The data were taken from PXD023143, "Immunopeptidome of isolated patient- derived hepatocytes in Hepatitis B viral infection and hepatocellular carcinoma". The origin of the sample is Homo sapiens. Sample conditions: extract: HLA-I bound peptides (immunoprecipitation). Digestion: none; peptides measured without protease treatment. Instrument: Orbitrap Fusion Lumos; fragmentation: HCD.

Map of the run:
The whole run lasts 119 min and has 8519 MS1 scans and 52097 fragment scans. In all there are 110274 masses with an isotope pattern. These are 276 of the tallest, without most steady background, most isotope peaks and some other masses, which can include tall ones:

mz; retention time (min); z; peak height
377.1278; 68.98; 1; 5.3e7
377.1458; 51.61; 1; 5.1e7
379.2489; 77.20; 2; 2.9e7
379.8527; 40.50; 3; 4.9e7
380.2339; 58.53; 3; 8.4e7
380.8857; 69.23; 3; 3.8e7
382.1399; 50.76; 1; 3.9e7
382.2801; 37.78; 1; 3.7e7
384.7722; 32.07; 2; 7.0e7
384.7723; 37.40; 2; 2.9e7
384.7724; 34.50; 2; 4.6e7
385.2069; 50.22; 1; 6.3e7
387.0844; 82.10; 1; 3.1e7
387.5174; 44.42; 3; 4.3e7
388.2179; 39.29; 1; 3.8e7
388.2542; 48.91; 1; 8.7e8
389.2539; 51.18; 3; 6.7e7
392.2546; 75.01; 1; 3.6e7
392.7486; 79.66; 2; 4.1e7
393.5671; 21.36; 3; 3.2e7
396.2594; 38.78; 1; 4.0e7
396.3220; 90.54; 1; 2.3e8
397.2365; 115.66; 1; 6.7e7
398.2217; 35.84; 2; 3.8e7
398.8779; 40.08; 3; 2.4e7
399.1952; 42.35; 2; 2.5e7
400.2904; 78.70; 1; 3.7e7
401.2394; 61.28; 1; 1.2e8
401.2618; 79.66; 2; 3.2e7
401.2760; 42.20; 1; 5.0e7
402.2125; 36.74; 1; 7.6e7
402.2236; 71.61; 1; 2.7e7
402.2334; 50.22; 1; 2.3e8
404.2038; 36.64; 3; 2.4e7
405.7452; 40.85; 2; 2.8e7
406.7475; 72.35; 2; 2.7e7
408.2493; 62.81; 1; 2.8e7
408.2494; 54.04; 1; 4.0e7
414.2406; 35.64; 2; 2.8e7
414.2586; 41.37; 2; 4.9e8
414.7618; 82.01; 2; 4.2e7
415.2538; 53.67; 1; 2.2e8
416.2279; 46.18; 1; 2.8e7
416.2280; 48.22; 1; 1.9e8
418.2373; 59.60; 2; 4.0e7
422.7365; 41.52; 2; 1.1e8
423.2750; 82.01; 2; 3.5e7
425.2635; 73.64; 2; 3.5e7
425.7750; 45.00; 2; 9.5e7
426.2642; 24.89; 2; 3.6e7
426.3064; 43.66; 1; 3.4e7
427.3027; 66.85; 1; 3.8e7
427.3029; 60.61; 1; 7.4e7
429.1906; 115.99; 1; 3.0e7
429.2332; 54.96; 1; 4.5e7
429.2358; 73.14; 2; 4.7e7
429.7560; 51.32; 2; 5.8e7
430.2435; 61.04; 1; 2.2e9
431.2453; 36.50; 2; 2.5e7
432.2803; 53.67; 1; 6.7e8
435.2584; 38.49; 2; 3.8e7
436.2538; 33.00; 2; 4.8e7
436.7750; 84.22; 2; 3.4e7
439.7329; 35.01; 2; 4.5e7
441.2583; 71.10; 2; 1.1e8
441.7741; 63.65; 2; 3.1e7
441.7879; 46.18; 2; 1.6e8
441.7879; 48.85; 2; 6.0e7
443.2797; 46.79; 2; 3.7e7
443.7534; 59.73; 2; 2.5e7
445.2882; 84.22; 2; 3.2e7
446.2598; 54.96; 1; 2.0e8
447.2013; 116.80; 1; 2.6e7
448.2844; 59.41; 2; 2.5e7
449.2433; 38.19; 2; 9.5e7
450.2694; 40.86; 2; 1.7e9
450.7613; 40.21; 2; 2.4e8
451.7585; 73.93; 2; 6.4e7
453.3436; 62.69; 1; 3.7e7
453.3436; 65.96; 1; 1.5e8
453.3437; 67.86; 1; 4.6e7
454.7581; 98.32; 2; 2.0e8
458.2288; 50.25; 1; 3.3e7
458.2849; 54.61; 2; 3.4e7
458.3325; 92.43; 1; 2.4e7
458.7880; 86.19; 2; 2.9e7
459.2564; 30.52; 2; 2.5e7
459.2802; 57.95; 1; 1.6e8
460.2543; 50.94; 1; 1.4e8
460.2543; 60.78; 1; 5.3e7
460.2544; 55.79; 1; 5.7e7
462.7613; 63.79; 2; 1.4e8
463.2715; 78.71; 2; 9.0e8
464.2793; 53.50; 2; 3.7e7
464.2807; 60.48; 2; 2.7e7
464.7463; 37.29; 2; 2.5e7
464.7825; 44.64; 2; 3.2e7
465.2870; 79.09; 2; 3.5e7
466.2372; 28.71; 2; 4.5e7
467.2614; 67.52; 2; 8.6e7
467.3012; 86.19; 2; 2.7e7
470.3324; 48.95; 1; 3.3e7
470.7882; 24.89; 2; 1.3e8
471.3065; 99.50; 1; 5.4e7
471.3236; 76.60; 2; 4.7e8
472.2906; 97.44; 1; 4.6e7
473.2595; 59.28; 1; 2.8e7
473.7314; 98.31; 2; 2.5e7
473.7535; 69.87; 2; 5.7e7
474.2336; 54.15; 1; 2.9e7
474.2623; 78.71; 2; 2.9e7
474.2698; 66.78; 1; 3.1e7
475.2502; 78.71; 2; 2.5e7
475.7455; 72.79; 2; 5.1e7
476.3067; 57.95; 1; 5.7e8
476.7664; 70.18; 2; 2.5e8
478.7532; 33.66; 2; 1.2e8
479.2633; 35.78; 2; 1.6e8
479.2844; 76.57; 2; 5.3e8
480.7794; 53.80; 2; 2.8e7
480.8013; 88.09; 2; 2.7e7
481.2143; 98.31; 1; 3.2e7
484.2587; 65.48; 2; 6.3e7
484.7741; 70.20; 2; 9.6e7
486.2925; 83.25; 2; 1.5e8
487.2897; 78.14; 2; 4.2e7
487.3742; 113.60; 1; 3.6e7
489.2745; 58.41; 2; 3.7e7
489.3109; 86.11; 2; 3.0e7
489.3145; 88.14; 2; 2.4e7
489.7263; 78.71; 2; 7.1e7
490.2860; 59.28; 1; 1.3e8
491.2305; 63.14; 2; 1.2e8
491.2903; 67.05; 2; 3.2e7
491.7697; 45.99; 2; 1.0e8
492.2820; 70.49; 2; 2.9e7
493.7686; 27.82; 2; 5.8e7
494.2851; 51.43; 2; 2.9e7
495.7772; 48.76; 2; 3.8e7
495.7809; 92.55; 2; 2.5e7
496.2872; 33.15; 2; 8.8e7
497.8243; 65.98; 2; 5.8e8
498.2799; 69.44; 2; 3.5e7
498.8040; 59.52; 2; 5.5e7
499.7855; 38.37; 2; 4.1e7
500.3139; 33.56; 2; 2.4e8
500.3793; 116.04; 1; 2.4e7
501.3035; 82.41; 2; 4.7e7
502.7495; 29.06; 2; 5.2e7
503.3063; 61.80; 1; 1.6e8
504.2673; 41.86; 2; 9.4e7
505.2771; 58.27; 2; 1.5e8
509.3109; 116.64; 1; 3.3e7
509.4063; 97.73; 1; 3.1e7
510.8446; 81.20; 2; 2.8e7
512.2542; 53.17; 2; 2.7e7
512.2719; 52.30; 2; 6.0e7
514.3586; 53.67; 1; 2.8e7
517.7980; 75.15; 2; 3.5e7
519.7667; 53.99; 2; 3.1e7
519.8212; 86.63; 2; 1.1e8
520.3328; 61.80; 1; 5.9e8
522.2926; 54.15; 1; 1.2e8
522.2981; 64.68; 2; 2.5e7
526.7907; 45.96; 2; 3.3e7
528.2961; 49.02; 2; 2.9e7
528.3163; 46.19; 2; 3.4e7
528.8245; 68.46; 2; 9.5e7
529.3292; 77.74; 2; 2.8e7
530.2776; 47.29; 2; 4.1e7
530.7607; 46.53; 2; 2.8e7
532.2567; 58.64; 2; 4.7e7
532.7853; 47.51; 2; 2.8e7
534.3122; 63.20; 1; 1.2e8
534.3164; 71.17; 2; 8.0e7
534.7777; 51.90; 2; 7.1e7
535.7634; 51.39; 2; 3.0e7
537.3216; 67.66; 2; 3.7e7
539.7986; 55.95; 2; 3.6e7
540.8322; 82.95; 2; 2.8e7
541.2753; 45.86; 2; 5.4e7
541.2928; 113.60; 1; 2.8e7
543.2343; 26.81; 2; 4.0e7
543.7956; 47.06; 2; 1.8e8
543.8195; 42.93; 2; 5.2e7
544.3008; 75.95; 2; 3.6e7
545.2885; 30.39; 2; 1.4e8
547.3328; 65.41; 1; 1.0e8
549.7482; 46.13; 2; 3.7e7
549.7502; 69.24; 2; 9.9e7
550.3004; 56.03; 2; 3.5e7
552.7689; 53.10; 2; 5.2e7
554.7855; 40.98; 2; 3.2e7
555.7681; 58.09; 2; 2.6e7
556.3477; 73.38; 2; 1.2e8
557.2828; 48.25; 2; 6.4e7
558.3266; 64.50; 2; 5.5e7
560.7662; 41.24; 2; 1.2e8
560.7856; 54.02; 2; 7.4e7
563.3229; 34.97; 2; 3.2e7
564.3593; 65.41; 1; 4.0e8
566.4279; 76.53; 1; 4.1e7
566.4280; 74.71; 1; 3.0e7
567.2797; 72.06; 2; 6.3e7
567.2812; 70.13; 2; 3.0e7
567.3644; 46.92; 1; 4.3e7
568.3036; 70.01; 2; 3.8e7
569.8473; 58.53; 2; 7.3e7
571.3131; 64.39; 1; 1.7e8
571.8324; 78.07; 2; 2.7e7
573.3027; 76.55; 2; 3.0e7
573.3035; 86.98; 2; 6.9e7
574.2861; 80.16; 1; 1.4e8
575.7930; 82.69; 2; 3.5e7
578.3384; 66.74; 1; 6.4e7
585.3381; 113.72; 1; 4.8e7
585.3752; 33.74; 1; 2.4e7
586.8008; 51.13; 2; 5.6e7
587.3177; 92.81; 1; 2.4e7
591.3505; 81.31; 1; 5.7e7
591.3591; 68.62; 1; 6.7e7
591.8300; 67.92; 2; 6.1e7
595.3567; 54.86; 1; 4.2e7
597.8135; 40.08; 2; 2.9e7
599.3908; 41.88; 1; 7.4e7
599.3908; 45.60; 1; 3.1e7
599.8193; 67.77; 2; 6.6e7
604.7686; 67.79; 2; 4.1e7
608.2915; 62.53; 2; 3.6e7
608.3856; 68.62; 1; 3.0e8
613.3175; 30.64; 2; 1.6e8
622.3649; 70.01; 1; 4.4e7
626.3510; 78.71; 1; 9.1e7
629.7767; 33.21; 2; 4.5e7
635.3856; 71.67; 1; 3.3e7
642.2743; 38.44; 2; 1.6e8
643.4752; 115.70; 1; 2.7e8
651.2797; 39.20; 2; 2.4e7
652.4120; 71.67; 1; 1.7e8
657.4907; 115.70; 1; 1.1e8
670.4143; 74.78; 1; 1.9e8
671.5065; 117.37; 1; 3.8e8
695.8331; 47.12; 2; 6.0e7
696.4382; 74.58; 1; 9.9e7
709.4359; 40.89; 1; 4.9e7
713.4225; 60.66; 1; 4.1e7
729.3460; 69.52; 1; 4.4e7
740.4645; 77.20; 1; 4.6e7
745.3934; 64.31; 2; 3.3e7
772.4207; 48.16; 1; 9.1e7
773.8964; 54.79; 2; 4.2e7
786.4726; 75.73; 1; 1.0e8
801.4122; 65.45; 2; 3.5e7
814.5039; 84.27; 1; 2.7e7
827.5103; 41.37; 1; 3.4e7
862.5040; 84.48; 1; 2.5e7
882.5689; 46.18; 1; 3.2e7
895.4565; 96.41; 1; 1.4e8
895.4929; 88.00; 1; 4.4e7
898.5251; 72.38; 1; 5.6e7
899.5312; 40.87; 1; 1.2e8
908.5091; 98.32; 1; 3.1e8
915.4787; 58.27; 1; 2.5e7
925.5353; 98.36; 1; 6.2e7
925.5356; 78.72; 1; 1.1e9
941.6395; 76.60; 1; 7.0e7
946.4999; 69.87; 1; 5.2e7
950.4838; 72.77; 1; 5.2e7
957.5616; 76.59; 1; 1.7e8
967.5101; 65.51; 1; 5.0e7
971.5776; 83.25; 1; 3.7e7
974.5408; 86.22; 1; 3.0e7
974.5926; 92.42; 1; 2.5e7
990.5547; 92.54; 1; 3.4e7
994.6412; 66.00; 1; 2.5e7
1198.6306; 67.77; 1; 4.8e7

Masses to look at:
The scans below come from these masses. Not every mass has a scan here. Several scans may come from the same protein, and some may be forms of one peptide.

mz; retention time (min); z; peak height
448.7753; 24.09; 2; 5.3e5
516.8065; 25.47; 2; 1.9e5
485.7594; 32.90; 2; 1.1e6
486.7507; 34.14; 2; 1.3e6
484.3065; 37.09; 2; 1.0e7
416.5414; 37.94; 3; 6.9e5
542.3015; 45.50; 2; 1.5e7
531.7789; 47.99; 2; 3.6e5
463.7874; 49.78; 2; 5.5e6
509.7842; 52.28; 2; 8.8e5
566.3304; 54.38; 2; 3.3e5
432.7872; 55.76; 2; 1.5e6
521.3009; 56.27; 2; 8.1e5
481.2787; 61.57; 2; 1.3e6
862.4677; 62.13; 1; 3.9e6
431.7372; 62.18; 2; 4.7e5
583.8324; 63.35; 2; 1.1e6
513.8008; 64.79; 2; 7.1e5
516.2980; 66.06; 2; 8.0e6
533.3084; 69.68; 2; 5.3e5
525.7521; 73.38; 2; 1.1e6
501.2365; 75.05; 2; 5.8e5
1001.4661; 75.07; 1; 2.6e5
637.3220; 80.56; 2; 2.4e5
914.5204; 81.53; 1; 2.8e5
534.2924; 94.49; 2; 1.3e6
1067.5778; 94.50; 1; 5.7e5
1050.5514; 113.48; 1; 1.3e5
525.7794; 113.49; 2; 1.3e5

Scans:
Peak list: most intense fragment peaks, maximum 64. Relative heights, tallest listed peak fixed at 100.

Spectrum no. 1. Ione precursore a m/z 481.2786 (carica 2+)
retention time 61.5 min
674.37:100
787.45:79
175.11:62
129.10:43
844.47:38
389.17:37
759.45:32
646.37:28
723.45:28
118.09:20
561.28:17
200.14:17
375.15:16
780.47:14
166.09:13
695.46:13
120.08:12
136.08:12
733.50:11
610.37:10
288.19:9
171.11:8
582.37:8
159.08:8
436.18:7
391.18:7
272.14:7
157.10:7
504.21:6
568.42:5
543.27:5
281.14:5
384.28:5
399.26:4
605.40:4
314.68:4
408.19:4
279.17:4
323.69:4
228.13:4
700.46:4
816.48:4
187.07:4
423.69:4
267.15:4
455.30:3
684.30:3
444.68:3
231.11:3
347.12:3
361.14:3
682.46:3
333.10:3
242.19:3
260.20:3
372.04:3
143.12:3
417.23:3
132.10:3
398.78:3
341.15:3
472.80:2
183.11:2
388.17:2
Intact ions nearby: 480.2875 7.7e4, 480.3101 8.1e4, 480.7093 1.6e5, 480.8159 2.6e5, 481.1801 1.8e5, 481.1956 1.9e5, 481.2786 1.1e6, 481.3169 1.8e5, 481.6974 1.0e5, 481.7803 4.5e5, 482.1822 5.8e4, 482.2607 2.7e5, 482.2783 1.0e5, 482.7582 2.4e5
Peptide: RLM[Oxidation]GSILGV - confident
Fragment annotation: 118.09: y1, 143.12: int(LG-CO), 157.10: y2-H2O, 171.11: int(LG), 175.11: y2, 272.14: b5-H2O++, 281.14: b5++, 288.19: y3, 417.23: b3, 543.27: b5-H2O, 561.28: b5, 610.37: b6-CH4SO, 646.37: a6, 674.37: b6, 723.45: b7-CH4SO, 759.45: a7, 780.47: b8-CH4SO, 787.45: b7, 816.48: a8, 844.47: b8

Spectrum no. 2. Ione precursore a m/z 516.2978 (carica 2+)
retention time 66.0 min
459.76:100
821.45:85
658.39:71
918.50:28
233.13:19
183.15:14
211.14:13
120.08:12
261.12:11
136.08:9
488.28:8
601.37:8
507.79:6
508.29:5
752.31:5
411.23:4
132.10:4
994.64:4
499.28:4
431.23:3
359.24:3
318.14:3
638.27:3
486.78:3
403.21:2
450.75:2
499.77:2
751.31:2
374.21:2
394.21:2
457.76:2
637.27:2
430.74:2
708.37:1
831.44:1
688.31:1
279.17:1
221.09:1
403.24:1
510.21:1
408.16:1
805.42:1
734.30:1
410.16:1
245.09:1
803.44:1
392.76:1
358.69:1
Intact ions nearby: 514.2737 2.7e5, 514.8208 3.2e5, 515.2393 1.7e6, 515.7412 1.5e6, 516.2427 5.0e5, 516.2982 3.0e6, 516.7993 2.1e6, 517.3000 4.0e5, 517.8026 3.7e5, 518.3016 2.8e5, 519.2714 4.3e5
Peptide: LPYGLERAI - confident
Fragment annotation: 132.10: y1, 136.08: imm Y, 183.15: a2, 211.14: b2, 221.09: int(YG), 233.13: int(PY-CO), 261.12: int(PY), 318.14: int(PYG), 359.24: y3, 374.21: b3, 403.24: a4, 411.23: y7++, 431.23: b4, 450.75: b8++, 459.76: y8++, 488.28: y4, 601.37: y5, 658.39: y6, 803.44: y7-H2O, 821.45: y7, 918.50: y8

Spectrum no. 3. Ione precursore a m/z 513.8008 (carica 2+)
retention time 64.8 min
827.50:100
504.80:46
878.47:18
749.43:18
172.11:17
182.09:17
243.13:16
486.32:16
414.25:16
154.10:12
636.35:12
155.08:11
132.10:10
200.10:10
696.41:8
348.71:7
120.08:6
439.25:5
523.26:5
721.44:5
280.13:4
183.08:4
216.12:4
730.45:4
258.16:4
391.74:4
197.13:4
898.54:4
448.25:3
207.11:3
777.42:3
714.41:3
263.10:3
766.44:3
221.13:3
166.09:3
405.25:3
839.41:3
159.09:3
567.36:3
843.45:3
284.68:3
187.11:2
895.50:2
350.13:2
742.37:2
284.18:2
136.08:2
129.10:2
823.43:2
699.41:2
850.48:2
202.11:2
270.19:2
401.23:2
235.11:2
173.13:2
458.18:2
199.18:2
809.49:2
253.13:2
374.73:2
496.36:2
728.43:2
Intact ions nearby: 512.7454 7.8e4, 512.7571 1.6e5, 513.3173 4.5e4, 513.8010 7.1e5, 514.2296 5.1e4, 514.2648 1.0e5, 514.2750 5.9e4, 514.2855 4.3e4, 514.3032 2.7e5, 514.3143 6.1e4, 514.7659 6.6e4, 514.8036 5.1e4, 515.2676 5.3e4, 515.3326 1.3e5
Peptide: QAPSRLLEL - confident
Fragment annotation: 132.10: y1, 172.11: a2, 182.09: b2-H2O, 183.08: b2-NH3, 200.10: b2, 243.13: y2-H2O, 280.13: b3-NH3, 374.73: b7-H2O++, 405.25: y7-H2O++, 414.25: y7++, 439.25: b8-H2O++, 448.25: b8++, 504.80: precursor-H2O++, 523.26: b5-NH3, 567.36: int(PSRLL), 636.35: b6-NH3, 696.41: int(PSRLLE), 730.45: y6, 749.43: b7-NH3, 809.49: y7-H2O, 827.50: y7, 878.47: b8-NH3, 895.50: b8, 898.54: y8

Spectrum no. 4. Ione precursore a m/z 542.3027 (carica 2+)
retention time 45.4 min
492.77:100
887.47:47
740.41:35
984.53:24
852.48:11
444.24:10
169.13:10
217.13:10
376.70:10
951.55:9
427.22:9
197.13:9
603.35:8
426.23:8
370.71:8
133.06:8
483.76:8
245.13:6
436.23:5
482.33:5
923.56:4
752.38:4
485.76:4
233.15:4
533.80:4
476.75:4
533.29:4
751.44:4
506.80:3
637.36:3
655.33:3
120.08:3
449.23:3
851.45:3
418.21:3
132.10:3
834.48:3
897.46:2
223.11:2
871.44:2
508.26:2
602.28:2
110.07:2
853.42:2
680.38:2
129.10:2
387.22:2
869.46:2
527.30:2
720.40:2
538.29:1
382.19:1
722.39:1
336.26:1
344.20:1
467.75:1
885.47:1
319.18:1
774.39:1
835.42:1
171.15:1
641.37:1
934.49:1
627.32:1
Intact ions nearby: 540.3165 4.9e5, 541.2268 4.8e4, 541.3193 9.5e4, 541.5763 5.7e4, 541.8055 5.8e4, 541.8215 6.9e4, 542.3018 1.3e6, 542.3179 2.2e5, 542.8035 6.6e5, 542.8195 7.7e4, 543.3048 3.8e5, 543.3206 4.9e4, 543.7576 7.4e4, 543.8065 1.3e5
Peptide: VPFHRVDTI - probable
Fragment annotation: 110.07: imm H, 120.08: imm F, 132.10: y1, 169.13: a2, 197.13: b2, 217.13: int(PF-CO), 233.15: y2, 245.13: int(PF), 319.18: b5++, 344.20: b3, 370.71: y6++, 382.19: int(PFH), 426.23: b7++, 444.24: y7++, 467.75: b8-H2O++, 476.75: b8++, 483.76: y8-H2O++, 492.77: y8++, 508.26: int(HRVD), 533.29: precursor-H2O++, 533.80: precursor-H2O++ M+1, 538.29: int(PFHR), 603.35: y5, 637.36: b5, 722.39: y6-H2O, 740.41: y6, 752.38: int(PFHRVD), 851.45: b7, 869.46: y7-H2O, 887.47: y7, 934.49: b8-H2O, 984.53: y8

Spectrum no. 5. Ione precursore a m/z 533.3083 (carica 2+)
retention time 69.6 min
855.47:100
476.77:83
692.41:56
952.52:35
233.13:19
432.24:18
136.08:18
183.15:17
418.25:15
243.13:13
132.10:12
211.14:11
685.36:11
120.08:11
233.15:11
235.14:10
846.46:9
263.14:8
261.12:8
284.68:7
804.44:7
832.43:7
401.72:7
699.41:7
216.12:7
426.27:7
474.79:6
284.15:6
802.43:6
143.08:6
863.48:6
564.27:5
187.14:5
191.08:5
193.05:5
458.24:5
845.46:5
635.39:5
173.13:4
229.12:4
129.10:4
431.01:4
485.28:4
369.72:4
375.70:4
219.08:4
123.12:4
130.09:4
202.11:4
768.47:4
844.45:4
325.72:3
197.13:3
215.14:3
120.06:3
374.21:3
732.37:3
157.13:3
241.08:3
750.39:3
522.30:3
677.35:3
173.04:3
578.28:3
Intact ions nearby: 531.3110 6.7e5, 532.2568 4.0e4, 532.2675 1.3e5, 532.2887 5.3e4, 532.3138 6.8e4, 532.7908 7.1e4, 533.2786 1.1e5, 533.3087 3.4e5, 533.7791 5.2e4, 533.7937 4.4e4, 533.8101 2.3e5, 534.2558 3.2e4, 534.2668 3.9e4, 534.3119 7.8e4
Peptide: LPYGLRYIA - confident
Fragment annotation: 136.08: imm Y, 183.15: a2, 211.14: b2, 233.13: int(PY-CO), 261.12: int(PY), 374.21: b3, 432.24: b7++, 476.77: y8++, 522.30: y4, 635.39: y5, 692.41: y6, 750.39: int(PYGLRY), 846.46: b7-NH3, 855.47: y7, 863.48: b7, 952.52: y8

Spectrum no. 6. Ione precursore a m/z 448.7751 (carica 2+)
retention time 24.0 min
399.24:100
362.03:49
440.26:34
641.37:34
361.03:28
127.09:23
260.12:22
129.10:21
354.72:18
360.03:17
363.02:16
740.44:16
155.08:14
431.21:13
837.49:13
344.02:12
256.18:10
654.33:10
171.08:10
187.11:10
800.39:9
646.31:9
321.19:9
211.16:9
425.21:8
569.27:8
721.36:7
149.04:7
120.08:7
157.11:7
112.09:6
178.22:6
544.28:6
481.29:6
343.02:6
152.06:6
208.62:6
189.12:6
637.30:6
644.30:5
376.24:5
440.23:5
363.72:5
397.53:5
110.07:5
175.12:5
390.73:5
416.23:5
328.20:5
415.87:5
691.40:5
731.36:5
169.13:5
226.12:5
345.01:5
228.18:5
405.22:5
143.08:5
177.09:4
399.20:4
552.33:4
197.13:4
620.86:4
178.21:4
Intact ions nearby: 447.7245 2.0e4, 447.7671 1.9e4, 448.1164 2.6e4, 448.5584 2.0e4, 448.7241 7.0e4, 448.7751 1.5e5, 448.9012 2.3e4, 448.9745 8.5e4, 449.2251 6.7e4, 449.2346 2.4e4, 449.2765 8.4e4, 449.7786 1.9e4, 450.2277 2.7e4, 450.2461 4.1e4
Peptide: RVPQARAV - likely; or RVPAQRLG - unlikely
Fragment annotation for the leading candidate: 112.09: imm R-NH3, 189.12: y2, 228.18: a2, 256.18: b2, 321.19: y6++, 328.20: y3-NH3, 354.72: b6++, 440.26: precursor-NH3++, 481.29: b4, 552.33: b5, 641.37: y6, 691.40: b6-NH3, 740.44: y7

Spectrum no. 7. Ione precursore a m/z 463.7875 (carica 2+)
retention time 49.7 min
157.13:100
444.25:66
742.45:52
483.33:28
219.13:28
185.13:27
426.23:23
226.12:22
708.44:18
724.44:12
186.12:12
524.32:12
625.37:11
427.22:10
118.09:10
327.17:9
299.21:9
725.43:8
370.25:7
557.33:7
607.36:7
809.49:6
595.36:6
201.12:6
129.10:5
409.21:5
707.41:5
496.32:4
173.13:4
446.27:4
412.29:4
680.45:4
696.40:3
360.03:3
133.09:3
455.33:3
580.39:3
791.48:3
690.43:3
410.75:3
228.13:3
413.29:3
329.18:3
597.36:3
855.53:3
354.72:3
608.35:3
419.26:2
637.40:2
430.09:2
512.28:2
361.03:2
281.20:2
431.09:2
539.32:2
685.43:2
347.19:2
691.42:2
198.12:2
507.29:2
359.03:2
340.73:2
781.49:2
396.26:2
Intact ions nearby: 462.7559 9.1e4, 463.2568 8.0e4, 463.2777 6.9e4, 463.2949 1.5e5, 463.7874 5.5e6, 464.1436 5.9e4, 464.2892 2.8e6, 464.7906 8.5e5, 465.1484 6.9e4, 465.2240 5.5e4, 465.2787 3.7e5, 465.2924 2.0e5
Peptide: ALGKIPQTV - confident
Fragment annotation: 118.09: y1, 157.13: a2, 185.13: b2, 186.12: int(GK), 198.12: int(PQ-CO), 201.12: y2-H2O, 219.13: y2, 226.12: int(PQ), 299.21: int(LGK), 327.17: int(PQT), 329.18: y3-H2O, 347.19: y3, 354.72: b7++, 370.25: b4, 396.26: int(GKIP), 412.29: int(LGKI), 419.26: y8-H2O++, 426.23: y4-H2O, 427.22: y4-NH3, 444.25: y4, 455.33: a5, 483.33: b5, 539.32: y5-H2O, 557.33: y5, 580.39: b6, 680.45: a7, 685.43: y6, 690.43: b7-H2O, 691.42: b7-NH3, 708.44: b7, 724.44: y7-H2O, 725.43: y7-NH3, 742.45: y7, 781.49: a8, 791.48: b8-H2O, 809.49: b8, 855.53: y8

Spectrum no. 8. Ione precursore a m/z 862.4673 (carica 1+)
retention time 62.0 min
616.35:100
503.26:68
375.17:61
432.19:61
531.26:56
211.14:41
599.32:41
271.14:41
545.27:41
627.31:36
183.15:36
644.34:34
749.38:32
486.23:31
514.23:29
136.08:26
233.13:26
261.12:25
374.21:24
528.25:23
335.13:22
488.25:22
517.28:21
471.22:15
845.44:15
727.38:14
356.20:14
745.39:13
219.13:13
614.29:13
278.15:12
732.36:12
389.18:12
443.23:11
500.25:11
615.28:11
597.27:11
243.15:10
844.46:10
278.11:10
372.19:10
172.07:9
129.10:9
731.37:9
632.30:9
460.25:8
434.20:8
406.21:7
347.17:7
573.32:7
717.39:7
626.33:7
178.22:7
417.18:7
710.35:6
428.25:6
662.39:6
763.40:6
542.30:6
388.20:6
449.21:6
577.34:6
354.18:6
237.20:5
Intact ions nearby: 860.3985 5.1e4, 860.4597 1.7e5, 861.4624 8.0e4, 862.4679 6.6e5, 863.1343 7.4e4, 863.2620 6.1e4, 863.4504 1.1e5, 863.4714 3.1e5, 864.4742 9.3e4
Peptide: LPYNGVTV - confident
Fragment annotation: 136.08: imm Y, 183.15: a2, 211.14: b2, 219.13: y2, 271.14: int(NGV), 335.13: int(YNG), 372.19: int(NGVT), 374.21: b3, 375.17: int(PYN), 432.19: int(PYNG), 434.20: int(YNGV), 460.25: a4, 471.22: b4-NH3, 488.25: b4, 517.28: a5, 528.25: b5-NH3, 531.26: int(PYNGV), 545.27: b5, 616.35: a6, 626.33: b6-H2O, 627.31: b6-NH3, 632.30: int(PYNGVT), 644.34: b6, 717.39: a7, 727.38: b7-H2O, 731.37: y7-H2O, 732.36: y7-NH3, 745.39: b7, 749.38: y7, 844.46: precursor-H2O, 845.44: precursor-NH3

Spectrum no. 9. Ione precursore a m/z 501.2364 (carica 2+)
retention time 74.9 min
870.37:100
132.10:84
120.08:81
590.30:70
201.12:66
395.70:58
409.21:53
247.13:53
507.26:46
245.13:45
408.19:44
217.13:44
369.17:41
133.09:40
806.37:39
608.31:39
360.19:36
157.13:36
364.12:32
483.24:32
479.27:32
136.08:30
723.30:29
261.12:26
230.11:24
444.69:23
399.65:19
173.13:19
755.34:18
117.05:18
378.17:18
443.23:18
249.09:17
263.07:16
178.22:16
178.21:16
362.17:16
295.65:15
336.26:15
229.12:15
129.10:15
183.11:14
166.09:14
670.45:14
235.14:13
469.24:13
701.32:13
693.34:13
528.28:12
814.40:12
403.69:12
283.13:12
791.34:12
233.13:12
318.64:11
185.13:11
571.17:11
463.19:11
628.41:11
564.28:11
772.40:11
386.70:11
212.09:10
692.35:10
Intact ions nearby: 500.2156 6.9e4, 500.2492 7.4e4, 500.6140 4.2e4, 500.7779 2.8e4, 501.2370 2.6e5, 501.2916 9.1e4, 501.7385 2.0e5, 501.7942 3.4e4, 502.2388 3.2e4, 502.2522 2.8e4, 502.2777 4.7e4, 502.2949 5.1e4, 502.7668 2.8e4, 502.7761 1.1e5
Peptide: FPYVTM[Oxidation]DI - probable; or PFYVTM[Oxidation]DI - unlikely
Fragment annotation for the leading candidate: 120.08: imm F, 132.10: y1, 136.08: imm Y, 217.13: a2, 229.12: y2-H2O, 245.13: b2, 247.13: y2, 360.19: int(PYV), 364.12: int(TM[Oxidation]D), 408.19: b3, 463.19: int(VTM[Oxidation]D), 469.24: precursor-CH4SO++, 479.27: a4, 507.26: b4, 590.30: b5-H2O, 608.31: b5, 693.34: y6-CH4SO, 723.30: int(PYVTM[Oxidation]D), 755.34: b6, 806.37: b7-CH4SO, 870.37: b7

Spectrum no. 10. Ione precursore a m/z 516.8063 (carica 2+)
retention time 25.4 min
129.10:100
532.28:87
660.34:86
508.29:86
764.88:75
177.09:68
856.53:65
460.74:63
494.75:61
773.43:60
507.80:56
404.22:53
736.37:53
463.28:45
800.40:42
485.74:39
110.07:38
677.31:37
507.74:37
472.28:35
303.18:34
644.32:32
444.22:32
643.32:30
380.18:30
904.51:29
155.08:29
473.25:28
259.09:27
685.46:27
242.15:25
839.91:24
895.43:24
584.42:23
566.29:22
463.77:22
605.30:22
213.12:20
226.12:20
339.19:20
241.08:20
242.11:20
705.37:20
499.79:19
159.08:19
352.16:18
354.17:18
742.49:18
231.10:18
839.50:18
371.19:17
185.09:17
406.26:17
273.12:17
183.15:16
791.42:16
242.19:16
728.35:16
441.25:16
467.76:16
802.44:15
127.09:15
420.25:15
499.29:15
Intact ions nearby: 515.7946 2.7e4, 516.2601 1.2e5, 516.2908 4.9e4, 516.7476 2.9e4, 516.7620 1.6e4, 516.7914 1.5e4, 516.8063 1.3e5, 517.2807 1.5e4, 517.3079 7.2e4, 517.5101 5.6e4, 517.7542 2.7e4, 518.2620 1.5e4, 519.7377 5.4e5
Peptide: KLKTITGNSA - confident
Fragment annotation: 159.08: y2-H2O, 177.09: y2, 242.19: b2, 273.12: y3-H2O, 420.25: b8-NH3++, 463.28: b9-H2O++, 463.77: b9-NH3++, 472.28: b9++, 507.80: precursor-H2O++, 508.29: precursor-NH3++, 584.42: b5, 685.46: b6, 742.49: b7, 791.42: y8, 839.50: b8-NH3, 856.53: b8, 904.51: y9

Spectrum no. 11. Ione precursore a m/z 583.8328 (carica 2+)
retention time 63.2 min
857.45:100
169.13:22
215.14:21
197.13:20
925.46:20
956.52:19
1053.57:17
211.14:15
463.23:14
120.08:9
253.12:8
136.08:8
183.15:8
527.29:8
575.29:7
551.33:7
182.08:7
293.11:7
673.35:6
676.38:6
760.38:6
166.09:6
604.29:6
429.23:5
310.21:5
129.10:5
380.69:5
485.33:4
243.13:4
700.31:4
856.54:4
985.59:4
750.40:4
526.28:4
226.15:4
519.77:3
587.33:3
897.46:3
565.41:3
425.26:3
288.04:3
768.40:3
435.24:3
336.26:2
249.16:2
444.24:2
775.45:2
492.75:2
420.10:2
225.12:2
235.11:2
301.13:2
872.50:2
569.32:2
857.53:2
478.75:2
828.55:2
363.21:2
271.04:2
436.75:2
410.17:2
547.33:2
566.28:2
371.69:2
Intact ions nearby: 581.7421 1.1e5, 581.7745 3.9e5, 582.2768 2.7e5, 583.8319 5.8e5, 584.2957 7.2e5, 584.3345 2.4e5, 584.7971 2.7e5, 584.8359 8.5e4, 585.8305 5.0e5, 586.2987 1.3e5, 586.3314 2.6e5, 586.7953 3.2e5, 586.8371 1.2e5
Peptide: IPVPRPPVEY - confident
Fragment annotation: 136.08: imm Y, 169.13: int(PV-CO), 182.08: y1, 183.15: a2, 197.13: int(PV), 211.14: b2, 293.11: y2-H2O, 310.21: b3, 429.23: y7++, 527.29: y9++, 547.33: int(PVPRP), 604.29: y5, 676.38: int(PRPPVE), 828.55: a8, 856.54: b8, 857.45: y7, 956.52: y8, 985.59: b9, 1053.57: y9

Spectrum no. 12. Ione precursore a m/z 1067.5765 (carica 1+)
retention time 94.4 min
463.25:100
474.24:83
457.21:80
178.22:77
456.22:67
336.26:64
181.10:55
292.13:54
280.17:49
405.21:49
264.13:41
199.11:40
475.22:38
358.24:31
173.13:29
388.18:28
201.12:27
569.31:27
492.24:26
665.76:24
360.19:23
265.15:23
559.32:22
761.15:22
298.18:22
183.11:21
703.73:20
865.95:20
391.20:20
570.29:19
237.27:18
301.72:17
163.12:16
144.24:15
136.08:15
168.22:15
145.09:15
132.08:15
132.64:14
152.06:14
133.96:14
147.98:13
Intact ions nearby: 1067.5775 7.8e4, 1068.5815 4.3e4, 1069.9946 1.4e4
Peptide: QYLSLPTVF - confident
Fragment annotation: 136.08: imm Y, 264.13: a2, 265.15: y2, 280.17: int(SLP-H2O), 292.13: b2, 298.18: int(SLP), 405.21: b3, 463.25: y4, 474.24: b4-H2O, 475.22: b4-NH3, 492.24: b4

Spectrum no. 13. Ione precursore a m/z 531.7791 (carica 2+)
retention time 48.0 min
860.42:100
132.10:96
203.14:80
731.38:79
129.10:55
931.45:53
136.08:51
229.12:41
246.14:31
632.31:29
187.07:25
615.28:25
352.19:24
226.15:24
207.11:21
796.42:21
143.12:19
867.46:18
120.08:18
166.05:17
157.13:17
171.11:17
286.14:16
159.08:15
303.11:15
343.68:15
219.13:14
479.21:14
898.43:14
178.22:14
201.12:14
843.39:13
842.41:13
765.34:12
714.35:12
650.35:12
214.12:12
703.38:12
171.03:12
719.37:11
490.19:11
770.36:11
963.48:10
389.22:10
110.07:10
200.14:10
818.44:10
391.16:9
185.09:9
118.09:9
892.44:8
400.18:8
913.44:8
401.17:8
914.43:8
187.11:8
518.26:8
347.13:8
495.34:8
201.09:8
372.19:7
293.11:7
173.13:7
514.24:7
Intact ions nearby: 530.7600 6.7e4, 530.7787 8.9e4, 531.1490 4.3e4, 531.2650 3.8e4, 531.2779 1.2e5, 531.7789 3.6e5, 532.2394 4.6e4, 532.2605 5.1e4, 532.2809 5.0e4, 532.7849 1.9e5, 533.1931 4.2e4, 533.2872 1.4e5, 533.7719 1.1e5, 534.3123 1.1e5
Peptide: KLM[Oxidation]ENVEAL - confident
Fragment annotation: 132.10: y1, 201.09: int(EA), 201.12: int(VE-CO), 203.14: y2, 214.12: int(NV), 229.12: int(VE), 389.22: b3, 490.19: int(M[Oxidation]ENV), 518.26: b4, 615.28: b5-NH3, 632.31: b5, 703.38: a6, 714.35: b6-NH3, 731.38: b6, 796.42: b7-CH4SO, 842.41: b7-H2O, 843.39: b7-NH3, 860.42: b7, 867.46: b8-CH4SO, 913.44: b8-H2O, 914.43: b8-NH3, 931.45: b8

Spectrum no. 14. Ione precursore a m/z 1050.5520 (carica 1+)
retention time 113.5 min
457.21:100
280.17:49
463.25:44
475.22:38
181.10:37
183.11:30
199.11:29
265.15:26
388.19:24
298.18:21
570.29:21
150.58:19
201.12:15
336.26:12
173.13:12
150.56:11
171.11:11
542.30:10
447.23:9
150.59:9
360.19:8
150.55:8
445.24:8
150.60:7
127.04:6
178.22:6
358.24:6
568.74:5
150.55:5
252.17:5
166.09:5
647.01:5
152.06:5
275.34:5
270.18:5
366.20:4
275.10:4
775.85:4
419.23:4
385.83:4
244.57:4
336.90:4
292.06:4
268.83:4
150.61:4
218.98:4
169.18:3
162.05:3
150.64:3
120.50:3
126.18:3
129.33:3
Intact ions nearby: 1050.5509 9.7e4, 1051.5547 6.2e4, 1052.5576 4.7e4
Relative to scan 12, this peptide measures about 17.02 Da lighter. The peaks in common include that scan's y2 and y4. Moved by the same mass: that scan's b2 to 275.10, b3 to 388.19, b4 to 475.22.
Peptide: [Gln->pyro-Glu]-QYLSLPTVF - confident
Fragment annotation: 166.09: y1, 171.11: int(PT-CO), 173.13: int(LS-CO), 181.10: int(PT-H2O), 183.11: int(LS-H2O), 199.11: int(PT), 201.12: int(LS), 265.15: y2, 275.10: b2, 280.17: int(SLP-H2O), 298.18: int(SLP), 360.19: a3, 366.20: y3, 388.19: b3, 445.24: y4-H2O, 447.23: a4, 457.21: b4-H2O, 463.25: y4, 475.22: b4, 570.29: b5-H2O

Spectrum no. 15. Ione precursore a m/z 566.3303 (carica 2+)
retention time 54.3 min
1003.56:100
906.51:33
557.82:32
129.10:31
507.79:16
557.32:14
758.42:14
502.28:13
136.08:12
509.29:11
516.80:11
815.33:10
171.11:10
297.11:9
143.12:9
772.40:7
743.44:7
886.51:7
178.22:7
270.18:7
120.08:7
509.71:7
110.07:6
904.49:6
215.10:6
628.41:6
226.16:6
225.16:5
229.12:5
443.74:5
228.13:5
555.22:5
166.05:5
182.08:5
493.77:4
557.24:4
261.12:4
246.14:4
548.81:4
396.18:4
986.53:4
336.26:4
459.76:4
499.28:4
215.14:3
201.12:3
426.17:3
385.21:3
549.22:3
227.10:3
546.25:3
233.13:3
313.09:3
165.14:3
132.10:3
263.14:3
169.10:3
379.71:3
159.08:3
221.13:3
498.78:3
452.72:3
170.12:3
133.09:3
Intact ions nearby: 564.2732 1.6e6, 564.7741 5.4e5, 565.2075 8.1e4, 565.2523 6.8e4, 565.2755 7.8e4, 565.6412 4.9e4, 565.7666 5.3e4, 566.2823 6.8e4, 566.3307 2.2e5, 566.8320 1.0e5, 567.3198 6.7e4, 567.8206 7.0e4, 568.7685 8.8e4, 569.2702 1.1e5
Peptide: KPYDRLLQV - confident
Fragment annotation: 136.08: imm Y, 226.16: b2, 228.13: y2-H2O, 229.12: y2-NH3, 233.13: int(PY-CO), 246.14: y2, 261.12: int(PY), 493.77: y8-NH3++, 498.78: b8-H2O++, 499.28: b8-NH3++, 502.28: y8++, 507.79: b8++, 557.32: precursor-H2O++, 557.82: precursor-NH3++, 628.41: y5, 743.44: y6, 758.42: int(PYDRLL), 886.51: b7, 906.51: y7, 986.53: y8-NH3, 1003.56: y8

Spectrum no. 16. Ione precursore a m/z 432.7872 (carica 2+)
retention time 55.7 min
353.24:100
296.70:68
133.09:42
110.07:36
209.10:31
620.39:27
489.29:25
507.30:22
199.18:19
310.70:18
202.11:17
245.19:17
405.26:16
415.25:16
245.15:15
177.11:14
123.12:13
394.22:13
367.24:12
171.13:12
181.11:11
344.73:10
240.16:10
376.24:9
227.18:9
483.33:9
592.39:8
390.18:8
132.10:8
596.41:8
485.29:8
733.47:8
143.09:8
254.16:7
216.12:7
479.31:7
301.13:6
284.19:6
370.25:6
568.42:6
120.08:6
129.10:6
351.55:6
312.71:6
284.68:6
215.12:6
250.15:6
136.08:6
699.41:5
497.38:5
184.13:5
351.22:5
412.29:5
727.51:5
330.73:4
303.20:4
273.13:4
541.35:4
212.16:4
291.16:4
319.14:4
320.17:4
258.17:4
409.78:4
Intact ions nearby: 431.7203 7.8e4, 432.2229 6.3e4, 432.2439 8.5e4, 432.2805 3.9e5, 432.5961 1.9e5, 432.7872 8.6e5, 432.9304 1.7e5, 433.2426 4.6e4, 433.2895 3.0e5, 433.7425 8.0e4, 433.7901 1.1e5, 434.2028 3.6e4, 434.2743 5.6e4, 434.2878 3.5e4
Peptide: HAGKILLI - confident
Fragment annotation: 110.07: imm H, 132.10: y1, 181.11: a2, 209.10: b2, 227.18: y2-H2O, 245.15: b5-H2O++, 245.19: y2, 254.16: b5++, 310.70: b6++, 367.24: b7++, 370.25: int(AGKI), 394.22: b4, 412.29: int(GKIL), 479.31: a5, 489.29: b5-H2O, 507.30: b5, 592.39: a6, 620.39: b6, 727.51: y7, 733.47: b7

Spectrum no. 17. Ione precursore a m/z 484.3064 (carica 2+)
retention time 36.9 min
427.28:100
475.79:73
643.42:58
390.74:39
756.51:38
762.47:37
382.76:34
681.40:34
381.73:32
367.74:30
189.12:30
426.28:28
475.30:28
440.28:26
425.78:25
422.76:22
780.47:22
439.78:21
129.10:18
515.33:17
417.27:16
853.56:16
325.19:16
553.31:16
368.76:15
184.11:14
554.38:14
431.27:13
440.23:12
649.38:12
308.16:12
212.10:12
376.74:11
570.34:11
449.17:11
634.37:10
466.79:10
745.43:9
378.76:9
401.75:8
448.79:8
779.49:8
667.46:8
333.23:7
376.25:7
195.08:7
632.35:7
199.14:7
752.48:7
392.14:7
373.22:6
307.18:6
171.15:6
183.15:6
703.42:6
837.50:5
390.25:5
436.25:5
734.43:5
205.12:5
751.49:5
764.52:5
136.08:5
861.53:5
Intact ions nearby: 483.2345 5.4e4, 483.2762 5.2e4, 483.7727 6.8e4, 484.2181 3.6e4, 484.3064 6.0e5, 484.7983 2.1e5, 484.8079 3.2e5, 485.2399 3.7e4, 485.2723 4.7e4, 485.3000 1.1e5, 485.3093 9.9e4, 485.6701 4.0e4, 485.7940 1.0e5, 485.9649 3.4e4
Peptide: NPLKRGLVA - confident
Fragment annotation: 184.11: a2, 189.12: y2, 195.08: b2-NH3, 212.10: b2, 307.18: b3-H2O, 308.16: b3-NH3, 325.19: b3, 378.76: y7++, 381.73: b7-NH3++, 390.25: b7++, 427.28: y8++, 431.27: b8-NH3++, 439.78: b8++, 475.30: precursor-H2O++, 475.79: precursor-NH3++, 515.33: y5, 643.42: y6, 649.38: b6-NH3, 751.49: a7, 756.51: y7, 762.47: b7-NH3, 779.49: b7, 853.56: y8, 861.53: b8-NH3

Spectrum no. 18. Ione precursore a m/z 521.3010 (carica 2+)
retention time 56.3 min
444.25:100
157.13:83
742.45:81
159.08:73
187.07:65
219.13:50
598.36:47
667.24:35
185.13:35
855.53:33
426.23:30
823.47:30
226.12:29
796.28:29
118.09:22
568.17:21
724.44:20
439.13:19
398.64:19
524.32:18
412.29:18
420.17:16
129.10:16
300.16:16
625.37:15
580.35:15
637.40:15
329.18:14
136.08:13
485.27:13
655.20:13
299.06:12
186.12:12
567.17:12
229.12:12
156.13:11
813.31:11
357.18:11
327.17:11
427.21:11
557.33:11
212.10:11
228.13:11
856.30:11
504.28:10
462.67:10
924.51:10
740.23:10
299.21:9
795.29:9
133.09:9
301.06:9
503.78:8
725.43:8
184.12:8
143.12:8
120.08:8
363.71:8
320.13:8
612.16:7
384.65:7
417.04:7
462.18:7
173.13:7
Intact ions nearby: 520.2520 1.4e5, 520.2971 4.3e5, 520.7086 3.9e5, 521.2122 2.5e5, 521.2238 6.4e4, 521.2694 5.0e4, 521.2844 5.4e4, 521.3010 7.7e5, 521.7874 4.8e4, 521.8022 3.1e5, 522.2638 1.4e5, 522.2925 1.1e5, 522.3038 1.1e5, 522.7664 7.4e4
Compared with scan 7, the neutral mass is about 115.03 Da heavier. Recurring here: scan 7's y1, y2, y4, y5, y7 and y8. Moved by the same mass: that scan's b2 to 300.16 (b3 here), b4 to 485.27 (b5 here), b5 to 598.36 (b6 here), b7 to 823.47 (b8 here), b8 to 924.51 (b9 here).
Peptide: DALGKIPQTV - confident
Fragment annotation: 118.09: y1, 157.13: int(AL-CO), 159.08: a2, 185.13: int(AL), 186.12: int(GK), 187.07: b2, 219.13: y2, 226.12: int(PQ), 299.21: int(LGK), 300.16: b3, 327.17: int(PQT), 329.18: y3-H2O, 357.18: b4, 412.29: int(LGKI), 426.23: y4-H2O, 427.21: y4-NH3, 444.25: y4, 485.27: b5, 557.33: y5, 580.35: b6-H2O, 598.36: b6, 724.44: y7-H2O, 742.45: y7, 823.47: b8, 855.53: y8, 924.51: b9

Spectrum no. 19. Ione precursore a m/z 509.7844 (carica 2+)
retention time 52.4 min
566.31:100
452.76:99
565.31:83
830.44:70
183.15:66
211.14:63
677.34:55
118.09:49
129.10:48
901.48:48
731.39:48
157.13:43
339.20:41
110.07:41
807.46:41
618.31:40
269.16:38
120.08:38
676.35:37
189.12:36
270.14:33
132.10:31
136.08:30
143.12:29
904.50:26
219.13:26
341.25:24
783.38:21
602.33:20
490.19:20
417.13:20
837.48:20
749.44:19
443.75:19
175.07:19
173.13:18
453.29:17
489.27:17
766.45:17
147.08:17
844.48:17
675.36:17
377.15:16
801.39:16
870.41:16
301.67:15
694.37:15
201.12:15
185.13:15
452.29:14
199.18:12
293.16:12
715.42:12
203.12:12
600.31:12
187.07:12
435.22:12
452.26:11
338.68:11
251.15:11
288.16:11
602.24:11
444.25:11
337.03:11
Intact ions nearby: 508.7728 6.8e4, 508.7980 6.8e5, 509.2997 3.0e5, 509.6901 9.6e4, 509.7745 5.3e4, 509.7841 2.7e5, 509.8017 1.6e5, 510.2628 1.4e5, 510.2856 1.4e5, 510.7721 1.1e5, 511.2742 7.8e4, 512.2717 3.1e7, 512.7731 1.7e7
Peptide: KLVNM[Oxidation]LDAV - confident
Fragment annotation: 118.09: y1, 189.12: y2, 293.16: b5-NH3++, 301.67: b5++, 341.25: b3, 602.33: b5, 715.42: b6, 766.45: b7-CH4SO, 830.44: b7, 837.48: b8-CH4SO, 901.48: b8

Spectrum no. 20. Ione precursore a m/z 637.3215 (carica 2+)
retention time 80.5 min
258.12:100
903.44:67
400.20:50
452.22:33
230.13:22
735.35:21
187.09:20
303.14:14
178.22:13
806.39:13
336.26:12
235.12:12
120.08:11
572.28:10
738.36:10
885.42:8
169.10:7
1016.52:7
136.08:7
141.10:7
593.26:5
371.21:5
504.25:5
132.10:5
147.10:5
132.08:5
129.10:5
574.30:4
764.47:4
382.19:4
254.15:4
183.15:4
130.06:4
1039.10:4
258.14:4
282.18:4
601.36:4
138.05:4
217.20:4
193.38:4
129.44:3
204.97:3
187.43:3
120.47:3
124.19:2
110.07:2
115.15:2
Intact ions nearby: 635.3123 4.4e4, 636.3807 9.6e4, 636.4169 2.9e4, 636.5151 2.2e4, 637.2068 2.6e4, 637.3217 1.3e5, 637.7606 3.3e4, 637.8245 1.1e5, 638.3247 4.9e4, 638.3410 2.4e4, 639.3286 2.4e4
Peptide: AWLPAYATPHF - confident
Fragment annotation: 110.07: imm H, 120.08: imm F, 136.08: imm Y, 141.10: int(PA-CO), 169.10: int(PA), 230.13: a2, 235.12: int(PH), 258.12: b2, 282.18: int(LPA), 303.14: y2, 371.21: b3, 382.19: y3-H2O, 400.20: y3, 452.22: y8++, 504.25: int(PAYAT), 572.28: y5, 735.35: y6, 806.39: y7, 885.42: y8-H2O, 903.44: y8, 1016.52: y9

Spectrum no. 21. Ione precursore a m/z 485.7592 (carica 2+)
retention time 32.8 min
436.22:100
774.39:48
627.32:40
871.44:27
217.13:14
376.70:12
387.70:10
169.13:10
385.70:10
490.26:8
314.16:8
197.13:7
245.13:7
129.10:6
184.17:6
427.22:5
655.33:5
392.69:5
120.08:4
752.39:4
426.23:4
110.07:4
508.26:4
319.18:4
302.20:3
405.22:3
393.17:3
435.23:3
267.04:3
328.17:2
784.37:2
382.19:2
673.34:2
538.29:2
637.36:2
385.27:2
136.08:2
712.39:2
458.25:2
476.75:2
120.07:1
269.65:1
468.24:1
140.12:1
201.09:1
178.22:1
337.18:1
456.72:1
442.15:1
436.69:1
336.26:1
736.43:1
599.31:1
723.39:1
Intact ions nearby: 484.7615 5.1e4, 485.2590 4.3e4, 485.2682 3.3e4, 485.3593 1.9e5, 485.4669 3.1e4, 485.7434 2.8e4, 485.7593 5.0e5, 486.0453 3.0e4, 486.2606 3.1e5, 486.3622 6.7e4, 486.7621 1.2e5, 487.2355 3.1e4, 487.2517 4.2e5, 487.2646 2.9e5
Relative to scan 4, this peptide measures about 113.09 Da lighter. The peaks in common include that scan's b2, b5, b5++ and b7++. Shifted by that mass, divided by the ion's charge: scan 4's y2 to 120.07 (y1 here), y5 to 490.26 (y4 here), y6 to 627.32 (y5 here), y6++ to 314.16 (y5++ here), y7 to 774.39 (y6 here).
Peptide: VPFHRVDT - confident
Fragment annotation: 110.07: imm H, 120.07: y1, 120.08: imm F, 169.13: a2, 197.13: b2, 217.13: int(PF-CO), 245.13: int(PF), 314.16: y5++, 319.18: b5++, 382.19: int(PFH), 387.70: y6++, 426.23: b7++, 427.22: y7-H2O++, 436.22: y7++, 476.75: precursor-H2O++, 490.26: y4, 508.26: int(HRVD), 538.29: int(PFHR), 627.32: y5, 637.36: b5, 736.43: b6, 752.39: int(PFHRVD), 774.39: y6, 871.44: y7

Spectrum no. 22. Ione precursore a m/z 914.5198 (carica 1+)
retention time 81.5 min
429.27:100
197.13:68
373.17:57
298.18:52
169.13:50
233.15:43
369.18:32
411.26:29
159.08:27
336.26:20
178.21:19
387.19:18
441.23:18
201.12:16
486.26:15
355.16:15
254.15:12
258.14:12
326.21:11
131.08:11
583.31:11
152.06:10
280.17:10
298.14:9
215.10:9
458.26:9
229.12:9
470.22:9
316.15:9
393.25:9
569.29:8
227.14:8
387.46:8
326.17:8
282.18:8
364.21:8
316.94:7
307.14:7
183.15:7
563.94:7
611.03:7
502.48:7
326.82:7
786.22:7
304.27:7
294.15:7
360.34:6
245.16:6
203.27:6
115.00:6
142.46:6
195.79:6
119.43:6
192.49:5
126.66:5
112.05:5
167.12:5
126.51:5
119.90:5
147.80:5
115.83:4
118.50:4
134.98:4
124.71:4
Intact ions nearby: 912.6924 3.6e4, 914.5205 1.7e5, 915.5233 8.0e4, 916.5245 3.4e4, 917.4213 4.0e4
Peptide: LDSGLPSLL - likely; or SAVDLPVTL - unlikely
Fragment annotation for the leading candidate: 201.12: a2, 229.12: b2, 258.14: int(SGL), 280.17: int(LPS-H2O), 298.18: int(LPS), 316.15: b3, 355.16: b4-H2O, 373.17: b4, 411.26: y4-H2O, 429.27: y4, 458.26: a5, 486.26: b5, 583.31: b6

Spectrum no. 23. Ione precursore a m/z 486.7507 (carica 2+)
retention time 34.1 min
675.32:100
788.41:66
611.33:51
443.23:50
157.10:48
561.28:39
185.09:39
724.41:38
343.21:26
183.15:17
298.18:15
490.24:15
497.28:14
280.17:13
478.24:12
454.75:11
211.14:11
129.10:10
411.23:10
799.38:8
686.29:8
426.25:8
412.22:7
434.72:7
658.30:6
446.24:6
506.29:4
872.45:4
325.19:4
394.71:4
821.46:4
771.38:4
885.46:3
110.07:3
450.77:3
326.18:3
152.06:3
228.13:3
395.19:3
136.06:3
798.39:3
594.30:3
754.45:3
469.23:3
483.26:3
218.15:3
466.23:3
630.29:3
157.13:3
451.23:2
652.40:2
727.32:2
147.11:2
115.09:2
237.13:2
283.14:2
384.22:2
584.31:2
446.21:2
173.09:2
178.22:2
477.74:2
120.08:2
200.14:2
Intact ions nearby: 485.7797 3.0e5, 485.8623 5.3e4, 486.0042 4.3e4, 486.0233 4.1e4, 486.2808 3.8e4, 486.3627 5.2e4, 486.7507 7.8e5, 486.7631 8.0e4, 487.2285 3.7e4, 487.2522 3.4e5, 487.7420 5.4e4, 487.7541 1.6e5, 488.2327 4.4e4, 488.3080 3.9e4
Peptide: SPLNAM[Oxidation]PRA - confident
Fragment annotation: 157.10: a2, 183.15: int(PL-CO), 185.09: b2, 200.14: int(LN-CO), 211.14: int(PL), 228.13: int(LN), 280.17: b3-H2O, 298.18: b3, 325.19: int(PLN), 326.18: y3-NH3, 343.21: y3, 384.22: a4, 394.71: y7++, 395.19: b4-NH3, 411.23: y8-CH4SO++, 412.22: b4, 426.25: y4-CH4SO, 434.72: y8-NH3++, 443.23: y8++, 446.21: int(LNAM[Oxidation]), 454.75: precursor-CH4SO++, 466.23: b5-NH3, 477.74: precursor-H2O++, 478.24: precursor-NH3++, 483.26: b5, 490.24: y4, 497.28: y5-CH4SO, 561.28: y5, 611.33: y6-CH4SO, 630.29: b6, 658.30: y6-NH3, 675.32: y6, 724.41: y7-CH4SO, 771.38: y7-NH3, 788.41: y7, 821.46: y8-CH4SO, 885.46: y8

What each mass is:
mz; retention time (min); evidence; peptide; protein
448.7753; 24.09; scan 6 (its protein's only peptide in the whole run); RVPQARAV (uncertain); PARP10, if the peptide is right (rests on one peptide)
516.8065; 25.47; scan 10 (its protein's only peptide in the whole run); KLKTITGNSA; NUSAP1 (rests on one peptide)
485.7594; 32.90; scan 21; VPFHRVDT; LGALS9B (or a close relative)
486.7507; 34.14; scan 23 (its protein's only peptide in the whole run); SPLNAM[Oxidation]PRA; SETD5 (rests on one peptide)
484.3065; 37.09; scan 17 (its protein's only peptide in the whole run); NPLKRGLVA; RBM5 (rests on one peptide)
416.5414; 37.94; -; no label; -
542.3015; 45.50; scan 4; VPFHRVDTI; LGALS9B (or a close relative)
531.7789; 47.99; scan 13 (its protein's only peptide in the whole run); KLM[Oxidation]ENVEAL; VPS8 (rests on one peptide)
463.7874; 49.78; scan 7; ALGKIPQTV; UGT1A1 (or a close relative)
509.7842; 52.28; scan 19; KLVNM[Oxidation]LDAV; CAVIN2
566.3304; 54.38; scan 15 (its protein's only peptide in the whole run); KPYDRLLQV; GRIP1 (rests on one peptide)
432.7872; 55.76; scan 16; HAGKILLI; UGT1A1
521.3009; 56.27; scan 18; DALGKIPQTV; UGT1A1 (or a close relative)
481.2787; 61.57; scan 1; RLM[Oxidation]GSILGV; TRIP11
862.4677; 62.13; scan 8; LPYNGVTV; GTF3C2
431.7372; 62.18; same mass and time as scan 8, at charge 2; LPYNGVTV; GTF3C2
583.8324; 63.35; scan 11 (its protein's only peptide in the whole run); IPVPRPPVEY; FBN1 (rests on one peptide)
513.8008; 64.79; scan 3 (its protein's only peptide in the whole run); QAPSRLLEL; PRAMEF10 (or a close relative) (rests on one peptide)
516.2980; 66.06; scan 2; LPYGLERAI; FKBP4
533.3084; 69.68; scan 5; LPYGLRYIA; IQGAP2
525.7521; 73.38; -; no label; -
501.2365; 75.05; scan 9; FPYVTM[Oxidation]DI; SEC63
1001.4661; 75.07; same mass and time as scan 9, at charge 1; FPYVTM[Oxidation]DI; SEC63
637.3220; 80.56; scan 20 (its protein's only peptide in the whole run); AWLPAYATPHF; SLC27A5 (rests on one peptide)
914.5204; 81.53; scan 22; LDSGLPSLL (uncertain); -
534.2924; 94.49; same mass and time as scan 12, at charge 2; QYLSLPTVF; UGT1A1
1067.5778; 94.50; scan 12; QYLSLPTVF; UGT1A1
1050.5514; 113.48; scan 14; [Gln->pyro-Glu]-QYLSLPTVF; UGT1A1
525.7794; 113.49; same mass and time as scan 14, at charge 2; [Gln->pyro-Glu]-QYLSLPTVF; UGT1A1

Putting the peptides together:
- Scans 4 and 21: 2 peptides of Galectin-9B (LGALS9B, Q3B8N2). These scans cover residues 126-134 of its 356 residues. Each could also come from a close relative.
- Scans 7, 12, 14, 16 and 18: 4 peptides of UDP-glucuronosyltransferase 1A1 (UGT1A1, P22309). These scans cover residues 26-33, 162-170 and 324-333 of its 533 residues. 2 of the peptides could also come from a close relative.